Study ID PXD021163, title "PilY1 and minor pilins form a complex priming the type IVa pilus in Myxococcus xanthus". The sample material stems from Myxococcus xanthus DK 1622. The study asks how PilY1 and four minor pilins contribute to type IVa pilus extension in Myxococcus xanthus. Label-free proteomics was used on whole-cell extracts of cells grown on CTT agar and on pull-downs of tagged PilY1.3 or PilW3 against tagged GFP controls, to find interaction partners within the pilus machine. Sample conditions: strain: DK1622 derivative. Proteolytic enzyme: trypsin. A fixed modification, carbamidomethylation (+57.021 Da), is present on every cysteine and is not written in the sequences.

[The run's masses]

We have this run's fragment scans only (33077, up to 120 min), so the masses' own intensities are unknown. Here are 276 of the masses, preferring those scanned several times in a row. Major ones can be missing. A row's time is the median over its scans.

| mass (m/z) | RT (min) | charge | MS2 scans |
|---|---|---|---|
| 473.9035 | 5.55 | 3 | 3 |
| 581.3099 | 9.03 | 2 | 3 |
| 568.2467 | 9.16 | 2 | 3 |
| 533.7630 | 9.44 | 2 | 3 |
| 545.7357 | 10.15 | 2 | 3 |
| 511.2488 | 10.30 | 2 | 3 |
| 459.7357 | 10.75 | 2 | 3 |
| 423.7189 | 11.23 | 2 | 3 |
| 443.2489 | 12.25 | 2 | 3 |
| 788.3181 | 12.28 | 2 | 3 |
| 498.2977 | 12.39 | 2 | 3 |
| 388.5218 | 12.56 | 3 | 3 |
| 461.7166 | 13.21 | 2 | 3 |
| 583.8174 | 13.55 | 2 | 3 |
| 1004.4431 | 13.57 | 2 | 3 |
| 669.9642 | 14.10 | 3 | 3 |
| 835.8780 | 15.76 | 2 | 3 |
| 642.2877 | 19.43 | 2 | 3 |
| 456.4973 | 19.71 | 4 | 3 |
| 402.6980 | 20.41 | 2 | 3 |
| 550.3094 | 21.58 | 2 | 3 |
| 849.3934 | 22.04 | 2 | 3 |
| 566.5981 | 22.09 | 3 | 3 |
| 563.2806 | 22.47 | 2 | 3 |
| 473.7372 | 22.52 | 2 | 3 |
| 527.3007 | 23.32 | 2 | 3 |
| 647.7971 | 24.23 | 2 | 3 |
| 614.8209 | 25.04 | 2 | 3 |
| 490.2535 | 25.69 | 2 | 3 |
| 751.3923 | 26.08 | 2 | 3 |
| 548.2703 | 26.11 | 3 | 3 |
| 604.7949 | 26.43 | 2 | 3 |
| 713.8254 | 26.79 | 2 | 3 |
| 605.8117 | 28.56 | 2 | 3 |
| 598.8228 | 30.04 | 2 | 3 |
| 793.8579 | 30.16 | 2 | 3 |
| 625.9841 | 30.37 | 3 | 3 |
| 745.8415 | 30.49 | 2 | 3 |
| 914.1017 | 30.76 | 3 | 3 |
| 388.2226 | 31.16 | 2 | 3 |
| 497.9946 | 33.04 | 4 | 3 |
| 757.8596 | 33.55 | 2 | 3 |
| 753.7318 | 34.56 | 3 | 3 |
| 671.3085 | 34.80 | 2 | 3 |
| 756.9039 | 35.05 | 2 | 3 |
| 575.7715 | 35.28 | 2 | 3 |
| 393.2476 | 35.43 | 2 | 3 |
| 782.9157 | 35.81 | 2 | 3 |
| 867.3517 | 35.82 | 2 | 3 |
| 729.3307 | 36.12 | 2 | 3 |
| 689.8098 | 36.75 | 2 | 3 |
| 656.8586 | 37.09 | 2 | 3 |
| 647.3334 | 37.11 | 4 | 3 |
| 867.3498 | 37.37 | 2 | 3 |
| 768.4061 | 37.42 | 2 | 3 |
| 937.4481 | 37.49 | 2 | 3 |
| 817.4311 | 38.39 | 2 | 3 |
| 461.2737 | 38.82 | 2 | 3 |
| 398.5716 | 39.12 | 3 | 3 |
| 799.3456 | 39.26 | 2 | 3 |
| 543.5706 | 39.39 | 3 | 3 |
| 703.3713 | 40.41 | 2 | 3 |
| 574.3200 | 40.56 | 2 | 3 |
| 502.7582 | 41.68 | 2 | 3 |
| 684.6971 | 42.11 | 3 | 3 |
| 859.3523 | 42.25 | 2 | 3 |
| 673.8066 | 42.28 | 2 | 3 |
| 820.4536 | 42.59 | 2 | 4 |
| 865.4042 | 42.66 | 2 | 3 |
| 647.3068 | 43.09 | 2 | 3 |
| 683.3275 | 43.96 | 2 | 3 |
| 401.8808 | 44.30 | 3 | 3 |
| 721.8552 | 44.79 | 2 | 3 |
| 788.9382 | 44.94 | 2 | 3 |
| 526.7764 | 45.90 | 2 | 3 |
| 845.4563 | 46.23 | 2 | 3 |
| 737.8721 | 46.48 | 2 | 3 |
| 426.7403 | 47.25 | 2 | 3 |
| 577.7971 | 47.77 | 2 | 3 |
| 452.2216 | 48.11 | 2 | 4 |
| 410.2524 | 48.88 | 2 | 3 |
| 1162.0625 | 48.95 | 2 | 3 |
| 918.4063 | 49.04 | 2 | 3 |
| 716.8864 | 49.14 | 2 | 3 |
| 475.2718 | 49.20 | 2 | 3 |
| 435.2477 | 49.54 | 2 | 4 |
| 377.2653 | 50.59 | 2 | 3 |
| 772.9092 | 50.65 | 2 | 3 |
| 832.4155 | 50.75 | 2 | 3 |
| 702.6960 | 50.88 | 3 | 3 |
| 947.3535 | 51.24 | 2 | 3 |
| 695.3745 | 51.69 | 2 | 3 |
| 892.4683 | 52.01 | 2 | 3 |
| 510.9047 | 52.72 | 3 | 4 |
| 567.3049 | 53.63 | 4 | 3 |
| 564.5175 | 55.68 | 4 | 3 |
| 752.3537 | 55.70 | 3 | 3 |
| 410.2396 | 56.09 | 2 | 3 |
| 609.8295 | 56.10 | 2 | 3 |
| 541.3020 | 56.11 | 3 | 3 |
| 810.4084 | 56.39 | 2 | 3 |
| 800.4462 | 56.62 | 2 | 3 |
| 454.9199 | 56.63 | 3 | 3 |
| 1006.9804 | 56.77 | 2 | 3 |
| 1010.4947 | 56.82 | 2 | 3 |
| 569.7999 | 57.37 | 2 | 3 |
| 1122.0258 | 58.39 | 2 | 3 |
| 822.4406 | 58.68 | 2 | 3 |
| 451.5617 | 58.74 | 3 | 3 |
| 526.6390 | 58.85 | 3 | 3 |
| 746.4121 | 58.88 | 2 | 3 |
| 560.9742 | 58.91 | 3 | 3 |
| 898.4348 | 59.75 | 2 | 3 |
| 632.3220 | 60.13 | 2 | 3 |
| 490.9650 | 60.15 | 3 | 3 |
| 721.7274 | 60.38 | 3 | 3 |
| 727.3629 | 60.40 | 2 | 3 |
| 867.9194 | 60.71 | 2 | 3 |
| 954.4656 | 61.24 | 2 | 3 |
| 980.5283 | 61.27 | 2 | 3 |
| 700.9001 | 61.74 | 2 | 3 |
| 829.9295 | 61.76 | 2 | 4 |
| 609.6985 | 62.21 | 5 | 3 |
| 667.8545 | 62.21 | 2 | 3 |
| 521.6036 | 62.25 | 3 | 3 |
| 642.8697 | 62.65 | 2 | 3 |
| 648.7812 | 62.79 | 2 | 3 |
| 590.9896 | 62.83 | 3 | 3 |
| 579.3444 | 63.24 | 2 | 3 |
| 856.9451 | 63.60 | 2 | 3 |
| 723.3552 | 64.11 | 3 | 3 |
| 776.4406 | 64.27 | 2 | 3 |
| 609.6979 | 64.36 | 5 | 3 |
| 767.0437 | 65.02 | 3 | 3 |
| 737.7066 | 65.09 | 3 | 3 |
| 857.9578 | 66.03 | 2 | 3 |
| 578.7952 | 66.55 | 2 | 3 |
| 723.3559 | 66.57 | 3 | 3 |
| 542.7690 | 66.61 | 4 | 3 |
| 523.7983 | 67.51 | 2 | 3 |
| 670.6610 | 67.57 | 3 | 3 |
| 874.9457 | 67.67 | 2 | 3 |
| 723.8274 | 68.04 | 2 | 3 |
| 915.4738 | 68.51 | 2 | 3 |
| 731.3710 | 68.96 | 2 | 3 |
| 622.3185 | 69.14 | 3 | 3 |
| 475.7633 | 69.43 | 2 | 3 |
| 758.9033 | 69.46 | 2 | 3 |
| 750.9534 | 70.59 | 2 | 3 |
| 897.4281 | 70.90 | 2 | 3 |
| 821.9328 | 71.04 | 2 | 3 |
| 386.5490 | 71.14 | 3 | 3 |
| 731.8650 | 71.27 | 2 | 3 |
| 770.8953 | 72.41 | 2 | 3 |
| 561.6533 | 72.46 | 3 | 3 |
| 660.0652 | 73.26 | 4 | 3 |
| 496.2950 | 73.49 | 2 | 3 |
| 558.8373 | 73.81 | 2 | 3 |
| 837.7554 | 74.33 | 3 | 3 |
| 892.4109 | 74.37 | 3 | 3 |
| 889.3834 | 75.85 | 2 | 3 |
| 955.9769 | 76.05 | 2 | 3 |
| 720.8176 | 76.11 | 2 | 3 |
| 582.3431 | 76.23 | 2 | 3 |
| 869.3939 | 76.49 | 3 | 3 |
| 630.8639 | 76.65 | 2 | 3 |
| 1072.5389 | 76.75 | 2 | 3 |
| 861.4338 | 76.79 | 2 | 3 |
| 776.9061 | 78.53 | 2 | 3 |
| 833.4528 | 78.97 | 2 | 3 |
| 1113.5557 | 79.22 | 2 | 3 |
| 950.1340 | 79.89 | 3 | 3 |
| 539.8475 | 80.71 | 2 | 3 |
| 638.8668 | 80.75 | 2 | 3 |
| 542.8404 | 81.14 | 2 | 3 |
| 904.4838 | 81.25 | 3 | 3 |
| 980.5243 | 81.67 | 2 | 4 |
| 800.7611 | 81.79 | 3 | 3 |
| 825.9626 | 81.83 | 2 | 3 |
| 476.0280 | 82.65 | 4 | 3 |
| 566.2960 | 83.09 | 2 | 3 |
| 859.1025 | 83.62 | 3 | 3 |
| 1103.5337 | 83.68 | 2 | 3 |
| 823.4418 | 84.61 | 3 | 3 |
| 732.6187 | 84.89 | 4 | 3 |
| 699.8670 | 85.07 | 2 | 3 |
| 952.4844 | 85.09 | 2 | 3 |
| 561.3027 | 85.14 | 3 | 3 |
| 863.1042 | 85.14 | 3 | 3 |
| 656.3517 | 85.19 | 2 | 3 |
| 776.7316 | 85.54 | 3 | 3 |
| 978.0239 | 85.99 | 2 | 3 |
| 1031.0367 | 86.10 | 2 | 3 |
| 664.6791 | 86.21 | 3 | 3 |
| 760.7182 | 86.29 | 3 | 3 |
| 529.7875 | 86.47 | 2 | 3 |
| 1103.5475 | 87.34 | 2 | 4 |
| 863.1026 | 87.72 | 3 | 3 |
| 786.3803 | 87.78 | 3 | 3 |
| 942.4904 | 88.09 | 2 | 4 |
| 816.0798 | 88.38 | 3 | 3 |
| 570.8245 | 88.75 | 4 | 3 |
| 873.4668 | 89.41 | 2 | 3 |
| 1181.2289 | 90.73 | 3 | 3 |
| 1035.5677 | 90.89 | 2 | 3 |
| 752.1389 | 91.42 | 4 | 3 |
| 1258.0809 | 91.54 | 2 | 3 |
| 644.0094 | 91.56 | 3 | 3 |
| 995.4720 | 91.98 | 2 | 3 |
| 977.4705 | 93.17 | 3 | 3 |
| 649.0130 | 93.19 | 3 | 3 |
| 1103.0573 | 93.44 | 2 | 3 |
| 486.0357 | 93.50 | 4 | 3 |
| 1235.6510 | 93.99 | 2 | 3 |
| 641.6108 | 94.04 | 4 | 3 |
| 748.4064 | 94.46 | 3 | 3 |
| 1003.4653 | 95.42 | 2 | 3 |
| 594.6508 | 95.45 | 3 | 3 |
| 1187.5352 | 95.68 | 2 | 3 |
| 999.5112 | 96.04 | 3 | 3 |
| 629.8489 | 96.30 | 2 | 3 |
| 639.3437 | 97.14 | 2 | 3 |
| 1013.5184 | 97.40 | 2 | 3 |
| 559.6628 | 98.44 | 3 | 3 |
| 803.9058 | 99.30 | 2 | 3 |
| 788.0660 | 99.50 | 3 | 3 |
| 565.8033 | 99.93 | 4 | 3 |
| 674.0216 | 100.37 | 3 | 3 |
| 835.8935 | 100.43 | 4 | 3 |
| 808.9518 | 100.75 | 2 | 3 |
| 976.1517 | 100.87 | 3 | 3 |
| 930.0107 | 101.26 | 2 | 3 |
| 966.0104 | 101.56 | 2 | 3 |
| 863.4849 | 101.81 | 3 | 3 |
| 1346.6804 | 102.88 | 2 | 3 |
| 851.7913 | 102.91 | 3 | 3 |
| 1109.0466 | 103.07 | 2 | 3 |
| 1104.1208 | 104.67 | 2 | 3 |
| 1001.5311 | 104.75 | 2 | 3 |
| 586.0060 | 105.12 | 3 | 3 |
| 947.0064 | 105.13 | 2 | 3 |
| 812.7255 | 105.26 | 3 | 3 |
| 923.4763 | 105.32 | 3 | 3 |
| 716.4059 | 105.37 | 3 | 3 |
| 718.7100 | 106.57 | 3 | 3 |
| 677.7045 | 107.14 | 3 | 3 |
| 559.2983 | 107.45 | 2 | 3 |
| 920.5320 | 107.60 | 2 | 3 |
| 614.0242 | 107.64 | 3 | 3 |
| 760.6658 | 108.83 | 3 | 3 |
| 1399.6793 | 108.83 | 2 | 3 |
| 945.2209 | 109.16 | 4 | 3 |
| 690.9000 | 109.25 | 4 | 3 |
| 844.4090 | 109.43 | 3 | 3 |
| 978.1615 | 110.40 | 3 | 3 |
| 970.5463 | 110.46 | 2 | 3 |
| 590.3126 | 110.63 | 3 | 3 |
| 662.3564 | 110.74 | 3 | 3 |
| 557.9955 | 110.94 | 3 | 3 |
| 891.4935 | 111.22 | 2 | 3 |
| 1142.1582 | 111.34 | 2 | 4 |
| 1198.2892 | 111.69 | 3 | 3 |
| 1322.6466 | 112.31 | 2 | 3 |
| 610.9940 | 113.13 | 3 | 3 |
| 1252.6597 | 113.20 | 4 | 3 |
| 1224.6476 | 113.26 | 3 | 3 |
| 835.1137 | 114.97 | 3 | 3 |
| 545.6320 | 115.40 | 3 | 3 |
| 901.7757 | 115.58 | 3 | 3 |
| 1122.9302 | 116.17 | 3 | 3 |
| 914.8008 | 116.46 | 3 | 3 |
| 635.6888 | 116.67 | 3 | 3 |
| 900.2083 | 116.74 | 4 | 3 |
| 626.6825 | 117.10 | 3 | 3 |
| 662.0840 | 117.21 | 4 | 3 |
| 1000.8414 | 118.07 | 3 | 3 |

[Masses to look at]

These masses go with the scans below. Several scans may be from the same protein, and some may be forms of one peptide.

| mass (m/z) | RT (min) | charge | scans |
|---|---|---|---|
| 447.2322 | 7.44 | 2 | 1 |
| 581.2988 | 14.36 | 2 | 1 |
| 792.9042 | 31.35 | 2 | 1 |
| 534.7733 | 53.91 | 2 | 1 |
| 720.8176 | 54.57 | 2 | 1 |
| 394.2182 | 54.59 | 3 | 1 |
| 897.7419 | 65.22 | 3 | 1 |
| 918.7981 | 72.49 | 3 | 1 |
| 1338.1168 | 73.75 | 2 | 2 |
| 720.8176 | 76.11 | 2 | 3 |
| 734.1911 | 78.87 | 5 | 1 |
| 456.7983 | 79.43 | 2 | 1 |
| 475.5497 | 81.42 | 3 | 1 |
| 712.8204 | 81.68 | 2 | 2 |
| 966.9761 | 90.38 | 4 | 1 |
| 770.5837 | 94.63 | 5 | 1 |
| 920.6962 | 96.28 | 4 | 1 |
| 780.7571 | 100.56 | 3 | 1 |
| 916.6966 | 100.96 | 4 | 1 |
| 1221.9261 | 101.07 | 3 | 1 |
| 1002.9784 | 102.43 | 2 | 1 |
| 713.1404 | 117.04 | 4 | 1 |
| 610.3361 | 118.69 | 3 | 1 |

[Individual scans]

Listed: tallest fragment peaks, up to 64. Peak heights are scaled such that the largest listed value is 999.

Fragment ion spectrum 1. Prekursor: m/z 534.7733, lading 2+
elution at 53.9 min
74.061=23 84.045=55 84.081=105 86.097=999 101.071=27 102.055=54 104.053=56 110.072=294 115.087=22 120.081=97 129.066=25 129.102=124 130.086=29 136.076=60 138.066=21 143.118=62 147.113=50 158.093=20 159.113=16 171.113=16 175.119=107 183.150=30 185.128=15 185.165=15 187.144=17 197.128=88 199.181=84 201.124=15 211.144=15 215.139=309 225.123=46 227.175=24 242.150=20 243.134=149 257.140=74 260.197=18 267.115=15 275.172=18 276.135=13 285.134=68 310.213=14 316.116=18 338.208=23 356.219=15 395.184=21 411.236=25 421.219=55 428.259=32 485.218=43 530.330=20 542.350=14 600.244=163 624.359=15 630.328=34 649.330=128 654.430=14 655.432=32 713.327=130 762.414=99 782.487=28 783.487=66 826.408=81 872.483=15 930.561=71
Peak identities:
- 84.045: E-H2O immonium
- 86.097: L/I immonium
- 102.055: a1
- 104.053: M immonium
- 136.076: Y immonium
- 158.093: y1-NH3
- 175.119: y1
- 199.181: internal LL-CO
- 215.139: a2
- 225.123: b2-H2O
- 227.175: internal LL
- 243.134: b2
- 338.208: b3-H2O
- 356.219: b3
- 421.219: y3-CH4SO
- 485.218: y3
- 600.244: y4
- 649.330: y5-CH4SO
- 713.327: y5
- 762.414: y6-CH4SO
- 826.408: y6
Sequence: ELLLDM(+15.99)YR - 0.99

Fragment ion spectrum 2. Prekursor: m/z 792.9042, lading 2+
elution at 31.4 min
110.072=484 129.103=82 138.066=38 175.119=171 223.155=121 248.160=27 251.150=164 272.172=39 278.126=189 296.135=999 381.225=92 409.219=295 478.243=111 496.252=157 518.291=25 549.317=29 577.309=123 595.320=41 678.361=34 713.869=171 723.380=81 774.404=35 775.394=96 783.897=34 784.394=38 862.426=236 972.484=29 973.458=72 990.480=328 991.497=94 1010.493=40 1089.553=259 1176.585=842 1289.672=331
Peak identities:
- 110.072: H immonium
- 175.119: y1
- 223.155: internal HL-CO
- 251.150: internal HL
- 278.126: b3-H2O
- 296.135: b3
- 381.225: a4
- 409.219: b4
- 478.243: b5-H2O
- 496.252: b5
- 518.291: y4
- 577.309: b6-H2O
- 595.320: b6
- 713.869: y13 2+
- 723.380: b7
- 783.897: prec-H2O 2+
- 784.394: prec-NH3 2+
- 862.426: y8
- 973.458: y9-NH3
- 990.480: y9
- 1089.553: y10
- 1176.585: y11
- 1289.672: y12
Sequence: SAHLSVQAGSETLER - 0.99

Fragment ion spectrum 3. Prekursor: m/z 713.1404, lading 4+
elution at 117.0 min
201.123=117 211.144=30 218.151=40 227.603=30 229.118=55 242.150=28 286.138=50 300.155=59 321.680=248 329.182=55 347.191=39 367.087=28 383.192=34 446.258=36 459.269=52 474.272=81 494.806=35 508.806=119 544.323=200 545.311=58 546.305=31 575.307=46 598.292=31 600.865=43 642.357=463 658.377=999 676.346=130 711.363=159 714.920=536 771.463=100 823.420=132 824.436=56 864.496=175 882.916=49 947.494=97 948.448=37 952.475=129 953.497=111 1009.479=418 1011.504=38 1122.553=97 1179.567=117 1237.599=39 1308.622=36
Peak identities:
- 201.123: y2-NH3
- 211.144: internal LP
- 218.151: y2
- 229.118: internal LD
- 242.150: internal AVA
- 286.138: internal DLG
- 300.155: internal ALD
- 329.182: y3-H2O
- 347.191: y3
- 446.258: y4
- 459.269: b8 2+
- 508.806: b9 2+
- 544.323: b10 2+
- 575.307: y5
- 600.865: b11 2+
- 658.377: b12 2+
- 676.346: y6
- 711.363: y13 2+
- 714.920: b13 2+
- 771.463: b14 2+
- 823.420: y7
- 864.496: b16 2+
- 952.475: y8
- 1009.479: y9
- 1122.553: y10
- 1237.599: y11
- 1308.622: y12
Sequence: TRLPLHQAVALDLLADLGEFTEVEAK - 0.99

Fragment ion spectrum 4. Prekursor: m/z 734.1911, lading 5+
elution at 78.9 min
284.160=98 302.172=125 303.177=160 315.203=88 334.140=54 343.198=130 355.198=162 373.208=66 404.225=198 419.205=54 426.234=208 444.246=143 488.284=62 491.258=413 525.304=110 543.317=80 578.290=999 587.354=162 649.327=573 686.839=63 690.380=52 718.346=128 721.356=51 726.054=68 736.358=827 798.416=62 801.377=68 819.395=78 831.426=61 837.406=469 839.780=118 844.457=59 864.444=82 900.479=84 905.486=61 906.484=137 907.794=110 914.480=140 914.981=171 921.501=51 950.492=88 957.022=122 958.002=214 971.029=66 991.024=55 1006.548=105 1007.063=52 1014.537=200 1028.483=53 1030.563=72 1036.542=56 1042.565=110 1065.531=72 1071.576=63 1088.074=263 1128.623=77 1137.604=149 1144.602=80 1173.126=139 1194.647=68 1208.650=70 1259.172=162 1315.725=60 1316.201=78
Peak identities:
- 284.160: b3-H2O
- 302.172: b3
- 303.177: y3
- 334.140: internal AFD
- 343.198: internal VTAA
- 355.198: b4-H2O
- 373.208: b4
- 404.225: y4
- 419.205: y9 2+
- 426.234: b5-H2O
- 444.246: b5
- 491.258: y5
- 525.304: b6-H2O
- 543.317: b6
- 578.290: y6
- 649.327: y7
- 690.380: b7
- 718.346: y8-H2O
- 736.358: y8
- 819.395: y9-H2O
- 837.406: y9
- 906.484: b27 3+
- 950.492: y10
Sequence: TVTAAVFLSPGRPSLKPAHGPEGIAFDLTSASSTGAR - 0.90

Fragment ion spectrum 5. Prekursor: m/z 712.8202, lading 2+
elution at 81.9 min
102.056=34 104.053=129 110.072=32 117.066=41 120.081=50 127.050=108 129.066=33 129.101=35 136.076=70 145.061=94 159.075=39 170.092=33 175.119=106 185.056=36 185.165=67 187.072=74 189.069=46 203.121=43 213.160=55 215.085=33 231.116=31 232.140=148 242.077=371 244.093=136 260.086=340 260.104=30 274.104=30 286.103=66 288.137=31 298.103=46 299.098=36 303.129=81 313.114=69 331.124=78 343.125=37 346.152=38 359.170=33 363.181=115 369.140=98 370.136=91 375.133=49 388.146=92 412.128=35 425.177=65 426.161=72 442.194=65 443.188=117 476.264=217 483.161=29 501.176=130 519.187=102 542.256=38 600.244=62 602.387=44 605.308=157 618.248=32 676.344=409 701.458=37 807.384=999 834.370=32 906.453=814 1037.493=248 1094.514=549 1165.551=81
Peak identities:
- 102.056: E immonium
- 104.053: M immonium
- 117.066: a2
- 127.050: b2-H2O
- 129.066: internal AG
- 145.061: b2
- 159.075: internal DA-CO
- 175.119: y1
- 187.072: internal DA
- 189.069: internal GM
- 203.121: internal MV-CO
- 231.116: internal MV
- 232.140: y2
- 242.077: b3-H2O
- 244.093: internal DAG
- 260.086: b3
- 260.104: internal AGM
- 274.104: internal SDA
- 288.137: internal GMV
- 303.129: a4
- 313.114: b4-H2O
- 331.124: b4
- 346.152: y3-NH3
- 363.181: y3
- 370.136: b5-H2O
- 375.133: internal DAGM
- 388.146: b5
- 476.264: y4
- 501.176: b6-H2O
- 519.187: b6
- 600.244: b7-H2O
- 605.308: y5
- 618.248: b7
- 676.344: y6
- 807.384: y7
- 906.453: y8
- 1037.493: y9
- 1094.514: y10
- 1165.551: y11
Sequence: GSDAGMVMAELMGR - 0.99

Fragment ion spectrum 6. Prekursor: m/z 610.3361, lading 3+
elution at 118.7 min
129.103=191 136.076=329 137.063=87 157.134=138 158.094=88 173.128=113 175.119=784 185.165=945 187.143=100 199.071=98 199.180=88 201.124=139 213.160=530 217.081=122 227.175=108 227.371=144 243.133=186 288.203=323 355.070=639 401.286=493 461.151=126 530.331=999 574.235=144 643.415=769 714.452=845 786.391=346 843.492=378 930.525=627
Peak identities:
- 158.094: y1-NH3
- 173.128: internal LS-CO
- 175.119: y1
- 185.165: a2
- 199.071: internal SE-H2O
- 199.180: internal LL-CO
- 201.124: internal LS
- 213.160: b2
- 217.081: internal SE
- 227.175: internal LL
- 243.133: internal EL
- 288.203: y2
- 401.286: y3
- 461.151: internal SDEE
- 530.331: y4
- 643.415: y5
- 714.452: y6
- 786.391: b7
- 843.492: y7
- 930.525: y8
Sequence: LVLSDEELSEALELLR - 0.99

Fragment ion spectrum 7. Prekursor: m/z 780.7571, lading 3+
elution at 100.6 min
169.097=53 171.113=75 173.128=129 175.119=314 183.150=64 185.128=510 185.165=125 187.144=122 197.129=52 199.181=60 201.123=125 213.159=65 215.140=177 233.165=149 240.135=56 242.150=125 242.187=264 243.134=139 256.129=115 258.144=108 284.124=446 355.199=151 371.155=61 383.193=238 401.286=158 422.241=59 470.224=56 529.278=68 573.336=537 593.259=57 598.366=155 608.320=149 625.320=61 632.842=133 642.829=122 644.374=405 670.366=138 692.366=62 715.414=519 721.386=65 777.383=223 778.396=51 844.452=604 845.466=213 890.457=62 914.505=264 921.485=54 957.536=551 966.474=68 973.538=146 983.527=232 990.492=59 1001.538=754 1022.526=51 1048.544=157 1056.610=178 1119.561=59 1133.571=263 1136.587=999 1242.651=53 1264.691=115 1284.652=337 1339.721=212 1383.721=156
Peak identities:
- 173.128: internal LS-CO
- 175.119: y1
- 185.165: internal VL-CO
- 201.123: internal LS
- 213.159: internal VL
- 215.140: internal LE-CO
- 240.135: internal LSG-H2O
- 242.150: internal QL
- 243.134: internal LE
- 256.129: internal ASP
- 258.144: internal LSG
- 284.124: internal PGE
- 371.155: internal SPGE
- 383.193: internal PGEV
- 401.286: y3
- 422.241: b8 2+
- 573.336: y5
- 598.366: b5
- 625.320: internal PGEVLE
- 642.829: b13 2+
- 644.374: y6
- 670.366: y13 2+
- 692.366: b14 2+
- 715.414: y7
- 844.452: y8
- 914.505: b9
- 957.536: y9
- 973.538: a10
- 983.527: b10-H2O
- 1001.538: b10
- 1056.610: y10
- 1284.652: b13
- 1339.721: y13
- 1383.721: b14
Sequence: RSQLLSGTASPGEVLEAAGDLLR - 0.99

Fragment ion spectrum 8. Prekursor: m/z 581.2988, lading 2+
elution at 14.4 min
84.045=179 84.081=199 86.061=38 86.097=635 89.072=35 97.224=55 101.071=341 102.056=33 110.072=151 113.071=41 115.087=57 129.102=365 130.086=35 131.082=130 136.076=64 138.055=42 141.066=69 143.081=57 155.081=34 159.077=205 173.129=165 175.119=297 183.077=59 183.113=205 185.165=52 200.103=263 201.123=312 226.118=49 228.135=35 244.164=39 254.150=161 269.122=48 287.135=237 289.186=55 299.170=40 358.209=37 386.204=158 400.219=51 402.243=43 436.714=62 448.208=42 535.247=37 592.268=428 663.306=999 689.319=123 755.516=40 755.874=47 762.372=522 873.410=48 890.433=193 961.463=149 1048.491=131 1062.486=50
Peak identities:
- 84.045: E-H2O immonium
- 86.097: L/I immonium
- 101.071: Q immonium
- 102.056: E immonium
- 131.082: internal SA-CO
- 141.066: internal SA-H2O
- 159.077: internal SA
- 173.129: a2
- 175.119: y1
- 183.113: b2-H2O
- 200.103: internal AQ
- 201.123: b2
- 228.135: internal QV
- 244.164: a3
- 254.150: b3-H2O
- 287.135: y2-NH3
- 299.170: internal AQV
- 386.204: internal SAQV
- 400.219: b4
- 436.714: y9-H2O 2+
- 535.247: y5
- 592.268: y6
- 663.306: y7
- 762.372: y8
- 873.410: y9-NH3
- 890.433: y9
- 961.463: y10
Sequence: ISAQVAGSSGER - 0.99

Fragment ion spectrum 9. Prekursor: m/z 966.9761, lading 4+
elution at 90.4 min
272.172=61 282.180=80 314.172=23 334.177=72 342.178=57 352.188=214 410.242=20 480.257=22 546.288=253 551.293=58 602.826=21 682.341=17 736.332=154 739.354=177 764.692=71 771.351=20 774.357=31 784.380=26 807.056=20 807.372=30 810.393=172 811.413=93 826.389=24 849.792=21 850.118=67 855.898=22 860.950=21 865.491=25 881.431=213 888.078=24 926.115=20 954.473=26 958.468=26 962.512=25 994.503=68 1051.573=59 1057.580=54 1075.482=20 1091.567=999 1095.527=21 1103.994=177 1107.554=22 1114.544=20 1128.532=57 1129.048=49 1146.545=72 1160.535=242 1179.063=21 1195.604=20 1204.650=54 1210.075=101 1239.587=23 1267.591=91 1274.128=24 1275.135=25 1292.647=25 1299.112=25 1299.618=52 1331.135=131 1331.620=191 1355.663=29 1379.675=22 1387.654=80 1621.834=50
Peak identities:
- 282.180: internal PLA
- 334.177: internal YGI
- 342.178: internal VGGQ
- 410.242: internal PLAAG
- 480.257: y4
- 546.288: y11 2+
- 551.293: y5
- 602.826: y12 2+
- 682.341: y6
- 736.332: b20 3+
- 739.354: y7
- 784.380: b8
- 807.056: b22 3+
- 810.393: y8
- 881.431: y9
- 994.503: y10
- 1075.482: b19 2+
- 1091.567: y11
- 1103.994: b20 2+
- 1160.535: b21 2+
- 1204.650: y12
- 1210.075: b22 2+
- 1331.135: b25 2+
- 1387.654: b26 2+
Sequence: GKGGSM(+15.99)HIFDIEHHFYGGYGIVGGQIPLAAGMAFASR - 0.90

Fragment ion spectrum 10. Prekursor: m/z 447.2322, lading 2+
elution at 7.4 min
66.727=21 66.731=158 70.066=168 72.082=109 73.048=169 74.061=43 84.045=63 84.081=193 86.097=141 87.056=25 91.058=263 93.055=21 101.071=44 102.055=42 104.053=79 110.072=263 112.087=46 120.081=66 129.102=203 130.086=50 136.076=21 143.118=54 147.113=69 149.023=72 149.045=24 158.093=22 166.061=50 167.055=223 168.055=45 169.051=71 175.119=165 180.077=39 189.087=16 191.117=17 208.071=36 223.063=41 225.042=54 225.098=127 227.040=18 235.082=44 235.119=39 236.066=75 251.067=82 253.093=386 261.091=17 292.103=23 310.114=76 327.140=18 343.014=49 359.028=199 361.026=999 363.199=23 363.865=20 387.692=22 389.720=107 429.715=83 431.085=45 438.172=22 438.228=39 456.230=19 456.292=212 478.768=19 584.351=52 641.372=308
Peak identities:
- 70.066: P immonium
- 84.045: Q-NH3 immonium
- 86.097: L/I immonium
- 101.071: Q immonium
- 110.072: H immonium
- 112.087: R-NH3 immonium
- 158.093: y1-NH3
- 175.119: y1
- 225.098: a2
- 235.082: b2-H2O
- 253.093: b2
- 292.103: b3-H2O
- 310.114: b3
- 389.720: y7 2+
- 438.172: b4
- 438.228: prec-H2O 2+
- 456.292: y4
- 584.351: y5
- 641.372: y6
Sequence: DHGQPLAR - 0.99

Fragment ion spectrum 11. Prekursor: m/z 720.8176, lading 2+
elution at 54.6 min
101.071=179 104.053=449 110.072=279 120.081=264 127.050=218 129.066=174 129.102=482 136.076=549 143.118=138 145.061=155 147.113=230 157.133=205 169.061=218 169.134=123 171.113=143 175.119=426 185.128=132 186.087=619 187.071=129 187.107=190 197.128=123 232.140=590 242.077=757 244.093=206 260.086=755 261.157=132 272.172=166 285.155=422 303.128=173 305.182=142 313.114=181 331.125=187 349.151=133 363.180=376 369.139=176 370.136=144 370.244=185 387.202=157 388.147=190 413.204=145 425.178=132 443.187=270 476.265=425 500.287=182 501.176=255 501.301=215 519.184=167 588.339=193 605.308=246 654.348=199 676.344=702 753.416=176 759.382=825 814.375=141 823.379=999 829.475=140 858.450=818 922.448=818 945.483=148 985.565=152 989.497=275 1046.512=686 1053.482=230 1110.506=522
Compared with scan 5, the neutral mass is about 15.99 Da heavier. Recurring here: that scan's b5, b6, y1, y2, y3, y4, y5 and y6. Shifted by that mass: scan 5's y7 to 823.379, y8 to 922.448, y9 to 1053.482, y10 to 1110.506.
Peak identities:
- 101.071: internal AG-CO
- 104.053: M immonium
- 127.050: b2-H2O
- 129.066: internal AG
- 145.061: b2
- 175.119: y1
- 187.071: internal DA
- 232.140: y2
- 242.077: b3-H2O
- 244.093: internal DAG
- 260.086: b3
- 303.128: a4
- 313.114: b4-H2O
- 331.125: b4
- 363.180: y3
- 370.136: b5-H2O
- 388.147: b5
- 476.265: y4
- 501.176: b6-H2O
- 519.184: b6
- 605.308: y5
- 676.344: y6
- 759.382: y7-CH4SO
- 823.379: y7
- 858.450: y8-CH4SO
- 922.448: y8
- 989.497: y9-CH4SO
- 1046.512: y10-CH4SO
- 1053.482: y9
- 1110.506: y10
Sequence: GSDAGMVM(+15.99)AELMGR - 0.99

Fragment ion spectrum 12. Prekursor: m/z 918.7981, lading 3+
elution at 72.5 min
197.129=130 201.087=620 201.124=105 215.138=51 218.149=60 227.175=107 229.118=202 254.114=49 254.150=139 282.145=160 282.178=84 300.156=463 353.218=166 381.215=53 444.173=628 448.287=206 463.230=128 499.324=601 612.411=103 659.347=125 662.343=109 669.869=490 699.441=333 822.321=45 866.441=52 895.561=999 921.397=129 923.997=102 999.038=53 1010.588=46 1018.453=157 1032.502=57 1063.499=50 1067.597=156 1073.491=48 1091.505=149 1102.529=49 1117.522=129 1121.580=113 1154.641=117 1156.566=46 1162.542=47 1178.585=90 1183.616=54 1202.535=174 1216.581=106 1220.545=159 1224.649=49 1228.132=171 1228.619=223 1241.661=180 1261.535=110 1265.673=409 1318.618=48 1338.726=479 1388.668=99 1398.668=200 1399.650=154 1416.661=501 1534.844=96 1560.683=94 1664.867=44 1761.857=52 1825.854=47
Peak identities:
- 197.129: internal PV
- 201.087: b2
- 201.124: y2-NH3
- 218.149: y2
- 229.118: internal VE
- 282.145: b3-H2O
- 300.156: b3
- 353.218: internal PALA
- 381.215: b4-H2O
- 444.173: internal PSSGD
- 448.287: y9 2+
- 463.230: internal EPHV
- 499.324: y5
- 612.411: y6
- 659.347: internal PHVEPV
- 669.869: y14 2+
- 699.441: y7
- 895.561: y9
- 999.038: y20 2+
- 1010.588: y10
- 1063.499: a10
- 1067.597: y11
- 1073.491: b10-H2O
- 1091.505: b10
- 1154.641: y12
- 1178.585: y23 2+
- 1202.535: b11-H2O
- 1220.545: b11
- 1224.649: y13-NH3
- 1228.132: y24 2+
- 1241.661: y13
- 1338.726: y14
- 1388.668: a13
- 1398.668: b13-H2O
- 1416.661: b13
- 1534.844: y16
Sequence: EAVVDDEPHVEPVPSSGDPVSLPALAK - 0.99

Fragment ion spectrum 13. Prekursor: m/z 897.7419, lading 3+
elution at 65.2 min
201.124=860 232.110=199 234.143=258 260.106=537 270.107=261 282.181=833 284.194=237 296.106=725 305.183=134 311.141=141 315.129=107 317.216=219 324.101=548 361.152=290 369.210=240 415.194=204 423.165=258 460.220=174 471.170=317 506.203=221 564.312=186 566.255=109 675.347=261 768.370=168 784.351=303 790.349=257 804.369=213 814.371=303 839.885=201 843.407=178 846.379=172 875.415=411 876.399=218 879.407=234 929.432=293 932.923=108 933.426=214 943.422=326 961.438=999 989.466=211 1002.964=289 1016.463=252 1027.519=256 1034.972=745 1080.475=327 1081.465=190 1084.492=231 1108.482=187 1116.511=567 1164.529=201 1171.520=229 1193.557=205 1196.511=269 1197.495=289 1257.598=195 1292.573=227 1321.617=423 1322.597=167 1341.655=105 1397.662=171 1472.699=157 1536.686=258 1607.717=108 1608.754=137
Peak identities:
- 201.124: b2
- 232.110: internal VC-CO
- 234.143: y2
- 260.106: internal VC
- 282.181: b3-H2O
- 296.106: internal CY-CO
- 305.183: y3
- 315.129: internal GDAA
- 324.101: internal CY
- 361.152: internal TVC
- 423.165: internal VCY
- 460.220: b4
- 471.170: internal CYF
- 566.255: y5
- 804.369: y15 2+
- 814.371: y7
- 839.885: y16 2+
- 843.407: y17-CH4SO 2+
- 875.415: y17 2+
- 929.432: y19-CH4SO 2+
- 932.923: y18 2+
- 933.426: y18 2+ iso1
- 943.422: y8
- 961.438: y19 2+
- 1002.964: y20-CH4SO 2+
- 1034.972: y20 2+
- 1080.475: y9
- 1084.492: b10
- 1116.511: y21 2+
- 1193.557: y10
- 1196.511: y22 2+
- 1321.617: y12
- 1472.699: y14-CH4SO
- 1536.686: y14
- 1607.717: y15
Sequence: VTVCYFGDAAASQGALHETFNM(+15.99)ASK - 0.99

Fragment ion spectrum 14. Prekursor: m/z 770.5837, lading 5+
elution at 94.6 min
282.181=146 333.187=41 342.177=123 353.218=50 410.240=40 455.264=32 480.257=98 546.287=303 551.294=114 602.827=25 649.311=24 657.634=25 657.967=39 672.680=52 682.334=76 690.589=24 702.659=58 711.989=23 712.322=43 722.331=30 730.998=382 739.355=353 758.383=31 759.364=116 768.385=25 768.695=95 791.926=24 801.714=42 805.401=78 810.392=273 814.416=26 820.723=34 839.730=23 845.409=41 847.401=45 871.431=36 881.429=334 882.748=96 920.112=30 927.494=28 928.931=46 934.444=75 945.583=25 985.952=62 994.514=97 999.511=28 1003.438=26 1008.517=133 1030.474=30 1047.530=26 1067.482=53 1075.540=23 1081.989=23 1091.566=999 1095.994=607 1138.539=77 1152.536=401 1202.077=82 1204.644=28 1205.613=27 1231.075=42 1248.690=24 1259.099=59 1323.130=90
Compared with scan 9, this peptide measures about 15.99 Da lighter. The peaks in common include that scan's y7, y8, y9, y10, y11, y11 2+, y12 and y12 2+. Moved by the same mass, divided by the ion's charge: scan 9's b8 to 768.385, b19 2+ to 1067.482, b20 2+ to 1095.994, b20 3+ to 730.998, b21 2+ to 1152.536.
Peak identities:
- 282.181: internal PLA
- 333.187: y3
- 342.177: internal VGGQ
- 353.218: internal PLAA
- 410.240: internal PLAAG
- 480.257: y4
- 546.287: y11 2+
- 551.294: y5
- 602.827: y12 2+
- 657.634: b18 3+
- 657.967: b18 3+ iso1
- 682.334: y6
- 711.989: b19 3+
- 712.322: b19 3+ iso1
- 722.331: y7-NH3
- 730.998: b20 3+
- 739.355: y7
- 768.385: b8
- 768.695: b21 3+
- 801.714: b22 3+
- 810.392: y8
- 820.723: b23 3+
- 839.730: b24 3+
- 847.401: b15 2+
- 881.429: y9
- 920.112: b26 3+
- 928.931: b16 2+
- 985.952: b18 2+
- 994.514: y10
- 1030.474: b10
- 1067.482: b19 2+
- 1091.566: y11
- 1095.994: b20 2+
- 1152.536: b21 2+
- 1202.077: b22 2+
- 1204.644: y12
- 1259.099: b24 2+
- 1323.130: b25 2+
Sequence: GKGGSMHIFDIEHHFYGGYGIVGGQIPLAAGMAFASR - 0.99

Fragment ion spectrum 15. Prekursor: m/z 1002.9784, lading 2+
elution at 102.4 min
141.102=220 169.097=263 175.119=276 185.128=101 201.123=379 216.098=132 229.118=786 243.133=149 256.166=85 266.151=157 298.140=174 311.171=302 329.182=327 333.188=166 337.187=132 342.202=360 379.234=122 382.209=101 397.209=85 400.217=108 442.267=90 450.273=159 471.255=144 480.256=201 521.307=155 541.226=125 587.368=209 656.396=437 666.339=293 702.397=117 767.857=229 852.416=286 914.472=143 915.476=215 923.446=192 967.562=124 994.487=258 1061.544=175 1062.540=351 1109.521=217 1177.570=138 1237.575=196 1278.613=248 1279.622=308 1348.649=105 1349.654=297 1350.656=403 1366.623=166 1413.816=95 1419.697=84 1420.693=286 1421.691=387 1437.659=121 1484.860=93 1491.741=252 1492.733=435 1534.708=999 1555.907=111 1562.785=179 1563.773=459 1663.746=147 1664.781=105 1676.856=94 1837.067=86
Peak identities:
- 175.119: y1
- 201.123: a2
- 229.118: b2
- 298.140: internal EPA
- 333.188: y3
- 342.202: b3
- 480.256: y4
- 541.226: internal PAEQD
- 666.339: y5
- 767.857: y13 2+
- 852.416: y6
- 923.446: y7
- 994.487: y8
- 1109.521: y9
- 1237.575: y10
- 1366.623: y11
- 1437.659: y12
- 1534.708: y13
- 1663.746: y14
Sequence: DLIEPAEQDAAWWFSAR - 0.50; alternatively DLLEPAEQDAAWWFSAR - 0.50
Apparently also in the isolation window: LSQIAAAATDFPDDWLLR, charge 2, m/z 1002.02; its peaks: b3 329.182, b4 442.267, y4 587.368, y5 702.397, y7 914.472, y8 1061.544, y11 1348.649, y12 1419.697

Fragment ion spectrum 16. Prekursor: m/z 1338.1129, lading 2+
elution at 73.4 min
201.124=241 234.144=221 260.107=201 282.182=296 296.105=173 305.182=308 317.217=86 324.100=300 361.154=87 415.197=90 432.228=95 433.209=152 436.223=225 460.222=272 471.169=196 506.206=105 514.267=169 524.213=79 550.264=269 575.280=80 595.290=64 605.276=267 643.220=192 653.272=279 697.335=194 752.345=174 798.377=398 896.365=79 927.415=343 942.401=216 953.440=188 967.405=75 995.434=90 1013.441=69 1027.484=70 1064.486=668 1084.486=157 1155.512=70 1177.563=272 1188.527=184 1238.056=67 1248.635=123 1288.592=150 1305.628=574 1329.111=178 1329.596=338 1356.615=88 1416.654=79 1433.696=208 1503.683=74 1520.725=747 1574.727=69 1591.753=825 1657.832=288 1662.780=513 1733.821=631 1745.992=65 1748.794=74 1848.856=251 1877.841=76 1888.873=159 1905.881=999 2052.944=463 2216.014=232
Relative to scan 13, this peptide measures about 15.99 Da lighter. Recurring here: scan 13's b2, b4, b10, y2 and y3. Moved by the same mass: scan 13's y5 to 550.264, y7 to 798.377, y8 to 927.415, y9 to 1064.486, y10 to 1177.563.
Peak identities:
- 201.124: b2
- 234.144: y2
- 260.107: internal VC
- 282.182: b3-H2O
- 296.105: internal CY-CO
- 305.182: y3
- 324.100: internal CY
- 361.154: internal TVC
- 432.228: a4
- 436.223: y4
- 460.222: b4
- 471.169: internal CYF
- 524.213: internal TVCY
- 550.264: y5
- 605.276: b5-H2O
- 697.335: y6
- 752.345: b6-H2O
- 798.377: y7
- 927.415: y8
- 942.401: b8
- 953.440: y19 2+
- 995.434: b9-H2O
- 1013.441: b9
- 1064.486: y9
- 1084.486: b10
- 1155.512: b11
- 1177.563: y10
- 1188.527: y22 2+
- 1238.056: y23 2+
- 1288.592: y24 2+
- 1305.628: y12
- 1329.111: prec-H2O 2+
- 1329.596: prec-NH3 2+
- 1416.654: y13-NH3
- 1433.696: y13
- 1503.683: y14-NH3
- 1520.725: y14
- 1574.727: y15-NH3
- 1591.753: y15
- 1662.780: y16
- 1733.821: y17
- 1748.794: b17
- 1848.856: y18
- 1877.841: b18
- 1888.873: y19-NH3
- 1905.881: y19
- 2052.944: y20
- 2216.014: y21
Sequence: VTVCYFGDAAASQGALHETFNMASK - 0.99

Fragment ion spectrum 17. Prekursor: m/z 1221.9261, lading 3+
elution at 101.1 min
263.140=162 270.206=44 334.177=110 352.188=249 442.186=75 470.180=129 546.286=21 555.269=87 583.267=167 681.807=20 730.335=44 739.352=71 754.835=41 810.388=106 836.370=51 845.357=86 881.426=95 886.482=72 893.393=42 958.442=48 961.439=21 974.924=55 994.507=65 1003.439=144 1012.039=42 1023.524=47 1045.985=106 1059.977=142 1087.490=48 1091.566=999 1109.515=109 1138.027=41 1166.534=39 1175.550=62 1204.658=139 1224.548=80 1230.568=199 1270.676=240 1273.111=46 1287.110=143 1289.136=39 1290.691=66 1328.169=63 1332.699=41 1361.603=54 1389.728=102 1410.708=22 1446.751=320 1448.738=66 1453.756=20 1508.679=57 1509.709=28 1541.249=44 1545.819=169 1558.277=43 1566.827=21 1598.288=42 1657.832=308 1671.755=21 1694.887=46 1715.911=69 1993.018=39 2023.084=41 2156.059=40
Relative to scan 14, the neutral mass is about 185.13 Da lighter. Shared peaks include that scan's y7, y8, y9, y10, y11, y11 2+ and y12. Moved by the same mass, divided by the ion's charge: that scan's b8 to 583.267 (b6 here), b10 to 845.357 (b8 here), b15 2+ to 754.835 (b13 2+ here), b16 2+ to 836.370 (b14 2+ here), b18 2+ to 893.393 (b16 2+ here).
Peak identities:
- 334.177: internal YGI
- 442.186: a5
- 470.180: b5
- 546.286: y11 2+
- 555.269: a6
- 583.267: b6
- 730.335: b7
- 739.352: y7
- 754.835: b13 2+
- 810.388: y8
- 836.370: b14 2+
- 845.357: b8
- 881.426: y9
- 893.393: b16 2+
- 958.442: b9
- 974.924: b17 2+
- 994.507: y10
- 1003.439: b18 2+
- 1059.977: b19 2+
- 1087.490: b10
- 1091.566: y11
- 1109.515: b20 2+
- 1138.027: b21 2+
- 1166.534: b22 2+
- 1204.658: y12
- 1224.548: b11
- 1230.568: b23 2+
- 1287.110: b24 2+
- 1289.136: y25 2+
- 1332.699: y13
- 1361.603: b12
- 1389.728: y14
- 1446.751: y15
- 1508.679: b13
- 1541.249: y29 2+
- 1545.819: y16
- 1657.832: y31-NH3 2+
- 1671.755: b14
- 1715.911: y18
- 1993.018: y21
- 2156.059: y22
Sequence: GGSMHIFDIEHHFYGGYGIVGGQIPLAAGMAFASR - 0.99

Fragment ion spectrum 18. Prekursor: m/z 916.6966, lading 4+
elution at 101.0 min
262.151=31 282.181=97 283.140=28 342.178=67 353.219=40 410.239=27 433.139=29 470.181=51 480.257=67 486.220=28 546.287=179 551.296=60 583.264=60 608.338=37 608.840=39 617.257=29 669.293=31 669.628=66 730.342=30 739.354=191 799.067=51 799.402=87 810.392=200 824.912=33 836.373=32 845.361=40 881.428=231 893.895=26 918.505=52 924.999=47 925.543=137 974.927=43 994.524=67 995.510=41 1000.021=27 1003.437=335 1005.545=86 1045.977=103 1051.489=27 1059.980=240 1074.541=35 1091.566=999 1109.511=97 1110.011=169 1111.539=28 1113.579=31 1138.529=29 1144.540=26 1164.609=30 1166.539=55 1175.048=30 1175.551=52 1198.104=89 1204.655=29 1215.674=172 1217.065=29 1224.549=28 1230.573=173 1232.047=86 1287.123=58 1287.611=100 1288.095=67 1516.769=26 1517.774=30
Same neutral mass as scan 17, in a different charge state and at about the same time. The peaks in common include scan 17's b23 2+, y7, y8, y9, y10, y11, y11 2+ and y12.
Peak identities:
- 262.151: y2
- 282.181: internal PLA
- 342.178: internal VGGQ
- 353.219: internal PLAA
- 410.239: internal PLAAG
- 470.181: b5
- 480.257: y4
- 546.287: y11 2+
- 551.296: y5
- 583.264: b6
- 669.293: b18 3+
- 669.628: b18 3+ iso1
- 730.342: b7
- 739.354: y7
- 810.392: y8
- 836.373: b14 2+
- 845.361: b8
- 881.428: y9
- 974.927: b17 2+
- 994.524: y10
- 1003.437: b18 2+
- 1059.980: b19 2+
- 1074.541: y11-NH3
- 1091.566: y11
- 1109.511: b20 2+
- 1110.011: b20 2+ iso1
- 1166.539: b22 2+
- 1204.655: y12
- 1224.549: b11
- 1230.573: b23 2+
Sequence: GGSMHIFDIEHHFYGGYGIVGGQIPLAAGMAFASR - 0.99

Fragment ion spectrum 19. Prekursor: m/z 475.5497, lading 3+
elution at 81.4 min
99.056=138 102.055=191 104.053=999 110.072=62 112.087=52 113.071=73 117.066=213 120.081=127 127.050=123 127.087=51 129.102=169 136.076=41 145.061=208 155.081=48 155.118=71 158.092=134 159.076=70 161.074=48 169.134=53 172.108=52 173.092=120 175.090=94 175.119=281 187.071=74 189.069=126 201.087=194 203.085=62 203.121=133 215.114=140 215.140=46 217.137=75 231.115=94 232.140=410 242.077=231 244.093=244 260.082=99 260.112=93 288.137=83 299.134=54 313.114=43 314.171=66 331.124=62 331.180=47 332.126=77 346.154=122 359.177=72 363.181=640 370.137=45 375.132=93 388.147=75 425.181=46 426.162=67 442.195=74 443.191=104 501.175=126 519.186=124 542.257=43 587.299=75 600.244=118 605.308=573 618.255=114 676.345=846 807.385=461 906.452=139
Same neutral mass as scan 5, in a different charge state. The peaks in common include scan 5's b7, y1, y2, y3, y5, y6, y7 and y8.
Peak identities:
- 102.055: E immonium
- 104.053: M immonium
- 112.087: R-NH3 immonium
- 117.066: a2
- 127.050: b2-H2O
- 145.061: b2
- 158.092: y1-NH3
- 159.076: internal DA-CO
- 161.074: internal GM-CO
- 173.092: internal AE-CO
- 175.090: internal MA-CO
- 175.119: y1
- 187.071: internal DA
- 189.069: internal GM
- 201.087: internal AE
- 203.085: internal MA
- 203.121: internal MV-CO
- 215.114: y2-NH3
- 231.115: internal MV
- 232.140: y2
- 242.077: b3-H2O
- 244.093: internal DAG
- 288.137: internal GMV
- 313.114: b4-H2O
- 314.171: internal AEL
- 331.124: b4
- 332.126: internal MAE
- 346.154: y3-NH3
- 359.177: internal AGMV
- 363.181: y3
- 370.137: b5-H2O
- 375.132: internal DAGM
- 388.147: b5
- 501.175: b6-H2O
- 519.186: b6
- 587.299: y5-H2O
- 600.244: b7-H2O
- 605.308: y5
- 618.255: b7
- 676.345: y6
- 807.385: y7
- 906.452: y8
Sequence: GSDAGMVMAELMGR - 0.99

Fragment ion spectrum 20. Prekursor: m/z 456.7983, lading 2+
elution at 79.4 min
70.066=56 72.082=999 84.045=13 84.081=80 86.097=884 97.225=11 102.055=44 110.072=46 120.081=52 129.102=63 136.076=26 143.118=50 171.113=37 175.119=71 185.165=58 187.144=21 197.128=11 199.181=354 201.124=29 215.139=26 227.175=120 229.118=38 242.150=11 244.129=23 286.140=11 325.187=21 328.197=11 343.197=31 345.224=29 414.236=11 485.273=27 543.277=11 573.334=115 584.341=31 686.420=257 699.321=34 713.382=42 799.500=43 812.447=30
Peak identities:
- 86.097: L/I immonium
- 143.118: internal LG-CO
- 171.113: internal LG
- 175.119: y1
- 199.181: a2
- 201.124: internal LD-CO
- 227.175: b2
- 229.118: internal LD
- 286.140: internal DLG
- 328.197: y3-NH3
- 345.224: y3
- 573.334: y5
- 686.420: y6
- 799.500: y7
Sequence: LLLDLGLR - 0.99

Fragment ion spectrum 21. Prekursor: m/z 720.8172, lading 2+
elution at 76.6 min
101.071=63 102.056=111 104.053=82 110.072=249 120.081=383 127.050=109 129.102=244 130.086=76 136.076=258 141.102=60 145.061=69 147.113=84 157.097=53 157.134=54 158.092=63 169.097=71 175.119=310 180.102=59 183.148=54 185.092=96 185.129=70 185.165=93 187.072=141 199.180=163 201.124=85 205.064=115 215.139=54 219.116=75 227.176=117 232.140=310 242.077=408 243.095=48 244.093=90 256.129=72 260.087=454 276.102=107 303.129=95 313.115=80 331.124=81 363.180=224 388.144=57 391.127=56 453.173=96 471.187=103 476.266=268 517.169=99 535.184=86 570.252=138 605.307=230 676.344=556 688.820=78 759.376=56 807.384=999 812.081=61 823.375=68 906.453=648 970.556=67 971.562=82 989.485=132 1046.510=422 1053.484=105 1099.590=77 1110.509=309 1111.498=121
The same precursor as scan 11, but 22 min later. A modification may sit on another residue here, which would move the fragments between the two sites. The peaks in common include scan 11's y1, y2, y3, y4, y5, y6, y9 and y10.
Peak identities:
- 102.056: E immonium
- 104.053: M immonium
- 127.050: b2-H2O
- 145.061: b2
- 158.092: y1-NH3
- 175.119: y1
- 187.072: internal DA
- 205.064: internal GM(+15.99)
- 232.140: y2
- 242.077: b3-H2O
- 244.093: internal DAG
- 260.087: b3
- 276.102: internal AGM(+15.99)
- 303.129: a4
- 313.115: b4-H2O
- 331.124: b4
- 363.180: y3
- 388.144: b5
- 391.127: internal DAGM(+15.99)
- 476.266: y4
- 517.169: b6-H2O
- 535.184: b6
- 570.252: b7-CH4SO
- 605.307: y5
- 676.344: y6
- 688.820: prec-CH4SO 2+
- 807.384: y7
- 906.453: y8
- 989.485: y9-CH4SO
- 1046.510: y10-CH4SO
- 1053.484: y9
- 1110.509: y10
Sequence: GSDAGM(+15.99)VMAELMGR - 0.99

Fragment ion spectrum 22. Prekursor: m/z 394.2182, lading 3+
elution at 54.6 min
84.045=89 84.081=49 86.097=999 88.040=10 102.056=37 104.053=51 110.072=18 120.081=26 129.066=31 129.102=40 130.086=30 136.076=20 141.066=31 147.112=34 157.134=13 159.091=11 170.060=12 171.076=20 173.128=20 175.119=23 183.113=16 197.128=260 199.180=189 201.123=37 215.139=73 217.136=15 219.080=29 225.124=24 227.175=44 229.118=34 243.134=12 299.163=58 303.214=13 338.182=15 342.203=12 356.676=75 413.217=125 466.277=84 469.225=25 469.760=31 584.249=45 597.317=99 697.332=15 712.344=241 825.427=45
Compared with scan 1, the neutral mass is about 112.10 Da heavier. Shared peaks include that scan's b2. Shifted by that mass: scan 1's y3 to 597.317 (y4 here), y4 to 712.344 (y5 here), y5 to 825.427 (y6 here).
Peak identities:
- 84.045: E-H2O immonium
- 84.081: K-NH3 immonium
- 86.097: L/I immonium
- 88.040: D immonium
- 102.056: a1
- 104.053: M immonium
- 129.102: y1-H2O
- 130.086: y1-NH3
- 136.076: Y immonium
- 147.112: y1
- 199.180: internal LL-CO
- 201.123: internal LD-CO
- 215.139: a2
- 225.124: b2-H2O
- 227.175: internal LL
- 229.118: internal LD
- 243.134: b2
- 299.163: y4 2+
- 303.214: y2
- 342.203: internal LLD
- 356.676: y5 2+
- 413.217: y6 2+
- 466.277: y3
- 469.760: y7 2+
- 597.317: y4
- 712.344: y5
- 825.427: y6
Sequence: ELLLDMYRK - 0.99

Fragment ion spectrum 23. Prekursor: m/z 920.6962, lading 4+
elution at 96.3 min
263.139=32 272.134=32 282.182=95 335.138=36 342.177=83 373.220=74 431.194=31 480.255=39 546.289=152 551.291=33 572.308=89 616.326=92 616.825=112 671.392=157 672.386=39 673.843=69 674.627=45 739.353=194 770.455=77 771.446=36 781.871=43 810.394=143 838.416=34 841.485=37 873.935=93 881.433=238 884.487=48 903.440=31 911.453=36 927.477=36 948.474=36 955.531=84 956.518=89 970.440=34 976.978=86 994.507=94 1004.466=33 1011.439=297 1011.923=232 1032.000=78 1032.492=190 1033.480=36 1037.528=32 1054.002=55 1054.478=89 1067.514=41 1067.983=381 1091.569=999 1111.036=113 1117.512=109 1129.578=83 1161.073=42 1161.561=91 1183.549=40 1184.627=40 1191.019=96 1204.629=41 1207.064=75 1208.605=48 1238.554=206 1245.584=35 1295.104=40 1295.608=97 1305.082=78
Compared with scan 18, this peptide measures about 16.00 Da heavier. Recurring here: that scan's y5, y7, y8, y9, y10, y11, y11 2+ and y12. Shifted by that mass, divided by the ion's charge: that scan's b18 2+ to 1011.439, b18 3+ to 674.627, b19 2+ to 1067.983, b20 2+ to 1117.512, b23 2+ to 1238.554.
Peak identities:
- 282.182: internal PLA
- 335.138: internal GGYG
- 342.177: internal VGGQ
- 480.255: y4
- 546.289: y11 2+
- 551.291: y5
- 674.627: b18 3+
- 739.353: y7
- 810.394: y8
- 881.433: y9
- 994.507: y10
- 1011.439: b18 2+
- 1067.514: b31 3+
- 1067.983: b19 2+
- 1091.569: y11
- 1117.512: b20 2+
- 1204.629: y12
- 1238.554: b23 2+
- 1295.104: b24 2+
- 1295.608: b24 2+ iso1
Sequence: GGSM(+15.99)HIFDIEHHFYGGYGIVGGQIPLAAGMAFASR - 0.90

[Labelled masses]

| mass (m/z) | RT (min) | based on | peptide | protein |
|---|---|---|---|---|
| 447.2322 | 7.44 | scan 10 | DHGQPLAR | pdhA |
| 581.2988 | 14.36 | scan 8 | ISAQVAGSSGER | SNF2/helicase domain protein (Q1D1H2) |
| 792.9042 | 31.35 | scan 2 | SAHLSVQAGSETLER | Zinc-finger domain-containing protein (Q1DC60) |
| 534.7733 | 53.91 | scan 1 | ELLLDM(+15.99)YR | pdhA |
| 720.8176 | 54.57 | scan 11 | GSDAGMVM(+15.99)AELMGR | pdhA |
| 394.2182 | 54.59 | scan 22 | ELLLDMYRK | pdhA |
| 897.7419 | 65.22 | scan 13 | VTVCYFGDAAASQGALHETFNM(+15.99)ASK | pdhA |
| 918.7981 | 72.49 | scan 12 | EAVVDDEPHVEPVPSSGDPVSLPALAK | SNF2/helicase domain protein (Q1D1H2) |
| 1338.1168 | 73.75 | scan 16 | VTVCYFGDAAASQGALHETFNMASK | pdhA |
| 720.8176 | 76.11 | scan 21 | GSDAGM(+15.99)VMAELMGR | pdhA |
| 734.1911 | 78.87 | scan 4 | TVTAAVFLSPGRPSLKPAHGPEGIAFDLTSASSTGAR | Zinc-finger domain-containing protein (Q1DC60) |
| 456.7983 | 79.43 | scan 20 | LLLDLGLR | SNF2/helicase domain protein (Q1D1H2) |
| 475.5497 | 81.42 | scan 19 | GSDAGMVMAELMGR | pdhA |
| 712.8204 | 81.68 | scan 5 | GSDAGMVMAELMGR | pdhA |
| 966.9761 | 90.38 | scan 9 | GKGGSM(+15.99)HIFDIEHHFYGGYGIVGGQIPLAAGMAFASR | pdhA |
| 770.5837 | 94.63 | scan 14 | GKGGSMHIFDIEHHFYGGYGIVGGQIPLAAGMAFASR | pdhA |
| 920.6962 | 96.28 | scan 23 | GGSM(+15.99)HIFDIEHHFYGGYGIVGGQIPLAAGMAFASR | pdhA |
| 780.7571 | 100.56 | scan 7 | RSQLLSGTASPGEVLEAAGDLLR | Zinc-finger domain-containing protein (Q1DC60) |
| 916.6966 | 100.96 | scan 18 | GGSMHIFDIEHHFYGGYGIVGGQIPLAAGMAFASR | pdhA |
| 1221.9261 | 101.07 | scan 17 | GGSMHIFDIEHHFYGGYGIVGGQIPLAAGMAFASR | pdhA |
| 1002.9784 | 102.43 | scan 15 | DLIEPAEQDAAWWFSAR (I or L uncertain) | Zinc-finger domain-containing protein (Q1DC60) |
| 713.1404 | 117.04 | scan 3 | TRLPLHQAVALDLLADLGEFTEVEAK | SNF2/helicase domain protein (Q1D1H2) |
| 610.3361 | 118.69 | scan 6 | LVLSDEELSEALELLR | SNF2/helicase domain protein (Q1D1H2) |

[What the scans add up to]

- Scans 1, 5, 9, 10, 11, 13, 14, 16, 17, 18, 19, 21, 22 and 23: 7 peptides of Pyruvate dehydrogenase E1 component subunit alpha (pdhA, Q1D8Y8). These scans cover residues 24-32, 85-106, 113-149 and 156-180 of its 389 residues.
- Scans 2, 4, 7 and 15: 4 peptides of Zinc-finger domain-containing protein (MXAN_1511, Q1DC60). These scans cover residues 14-36, 167-183 and 340-391 of its 395 residues.
- Scans 3, 6, 8, 12 and 20: 5 peptides of SNF2/helicase domain protein (MXAN_5351, Q1D1H2). These scans cover residues 53-64, 128-154, 235-250, 437-444 and 567-592 of its 1083 residues.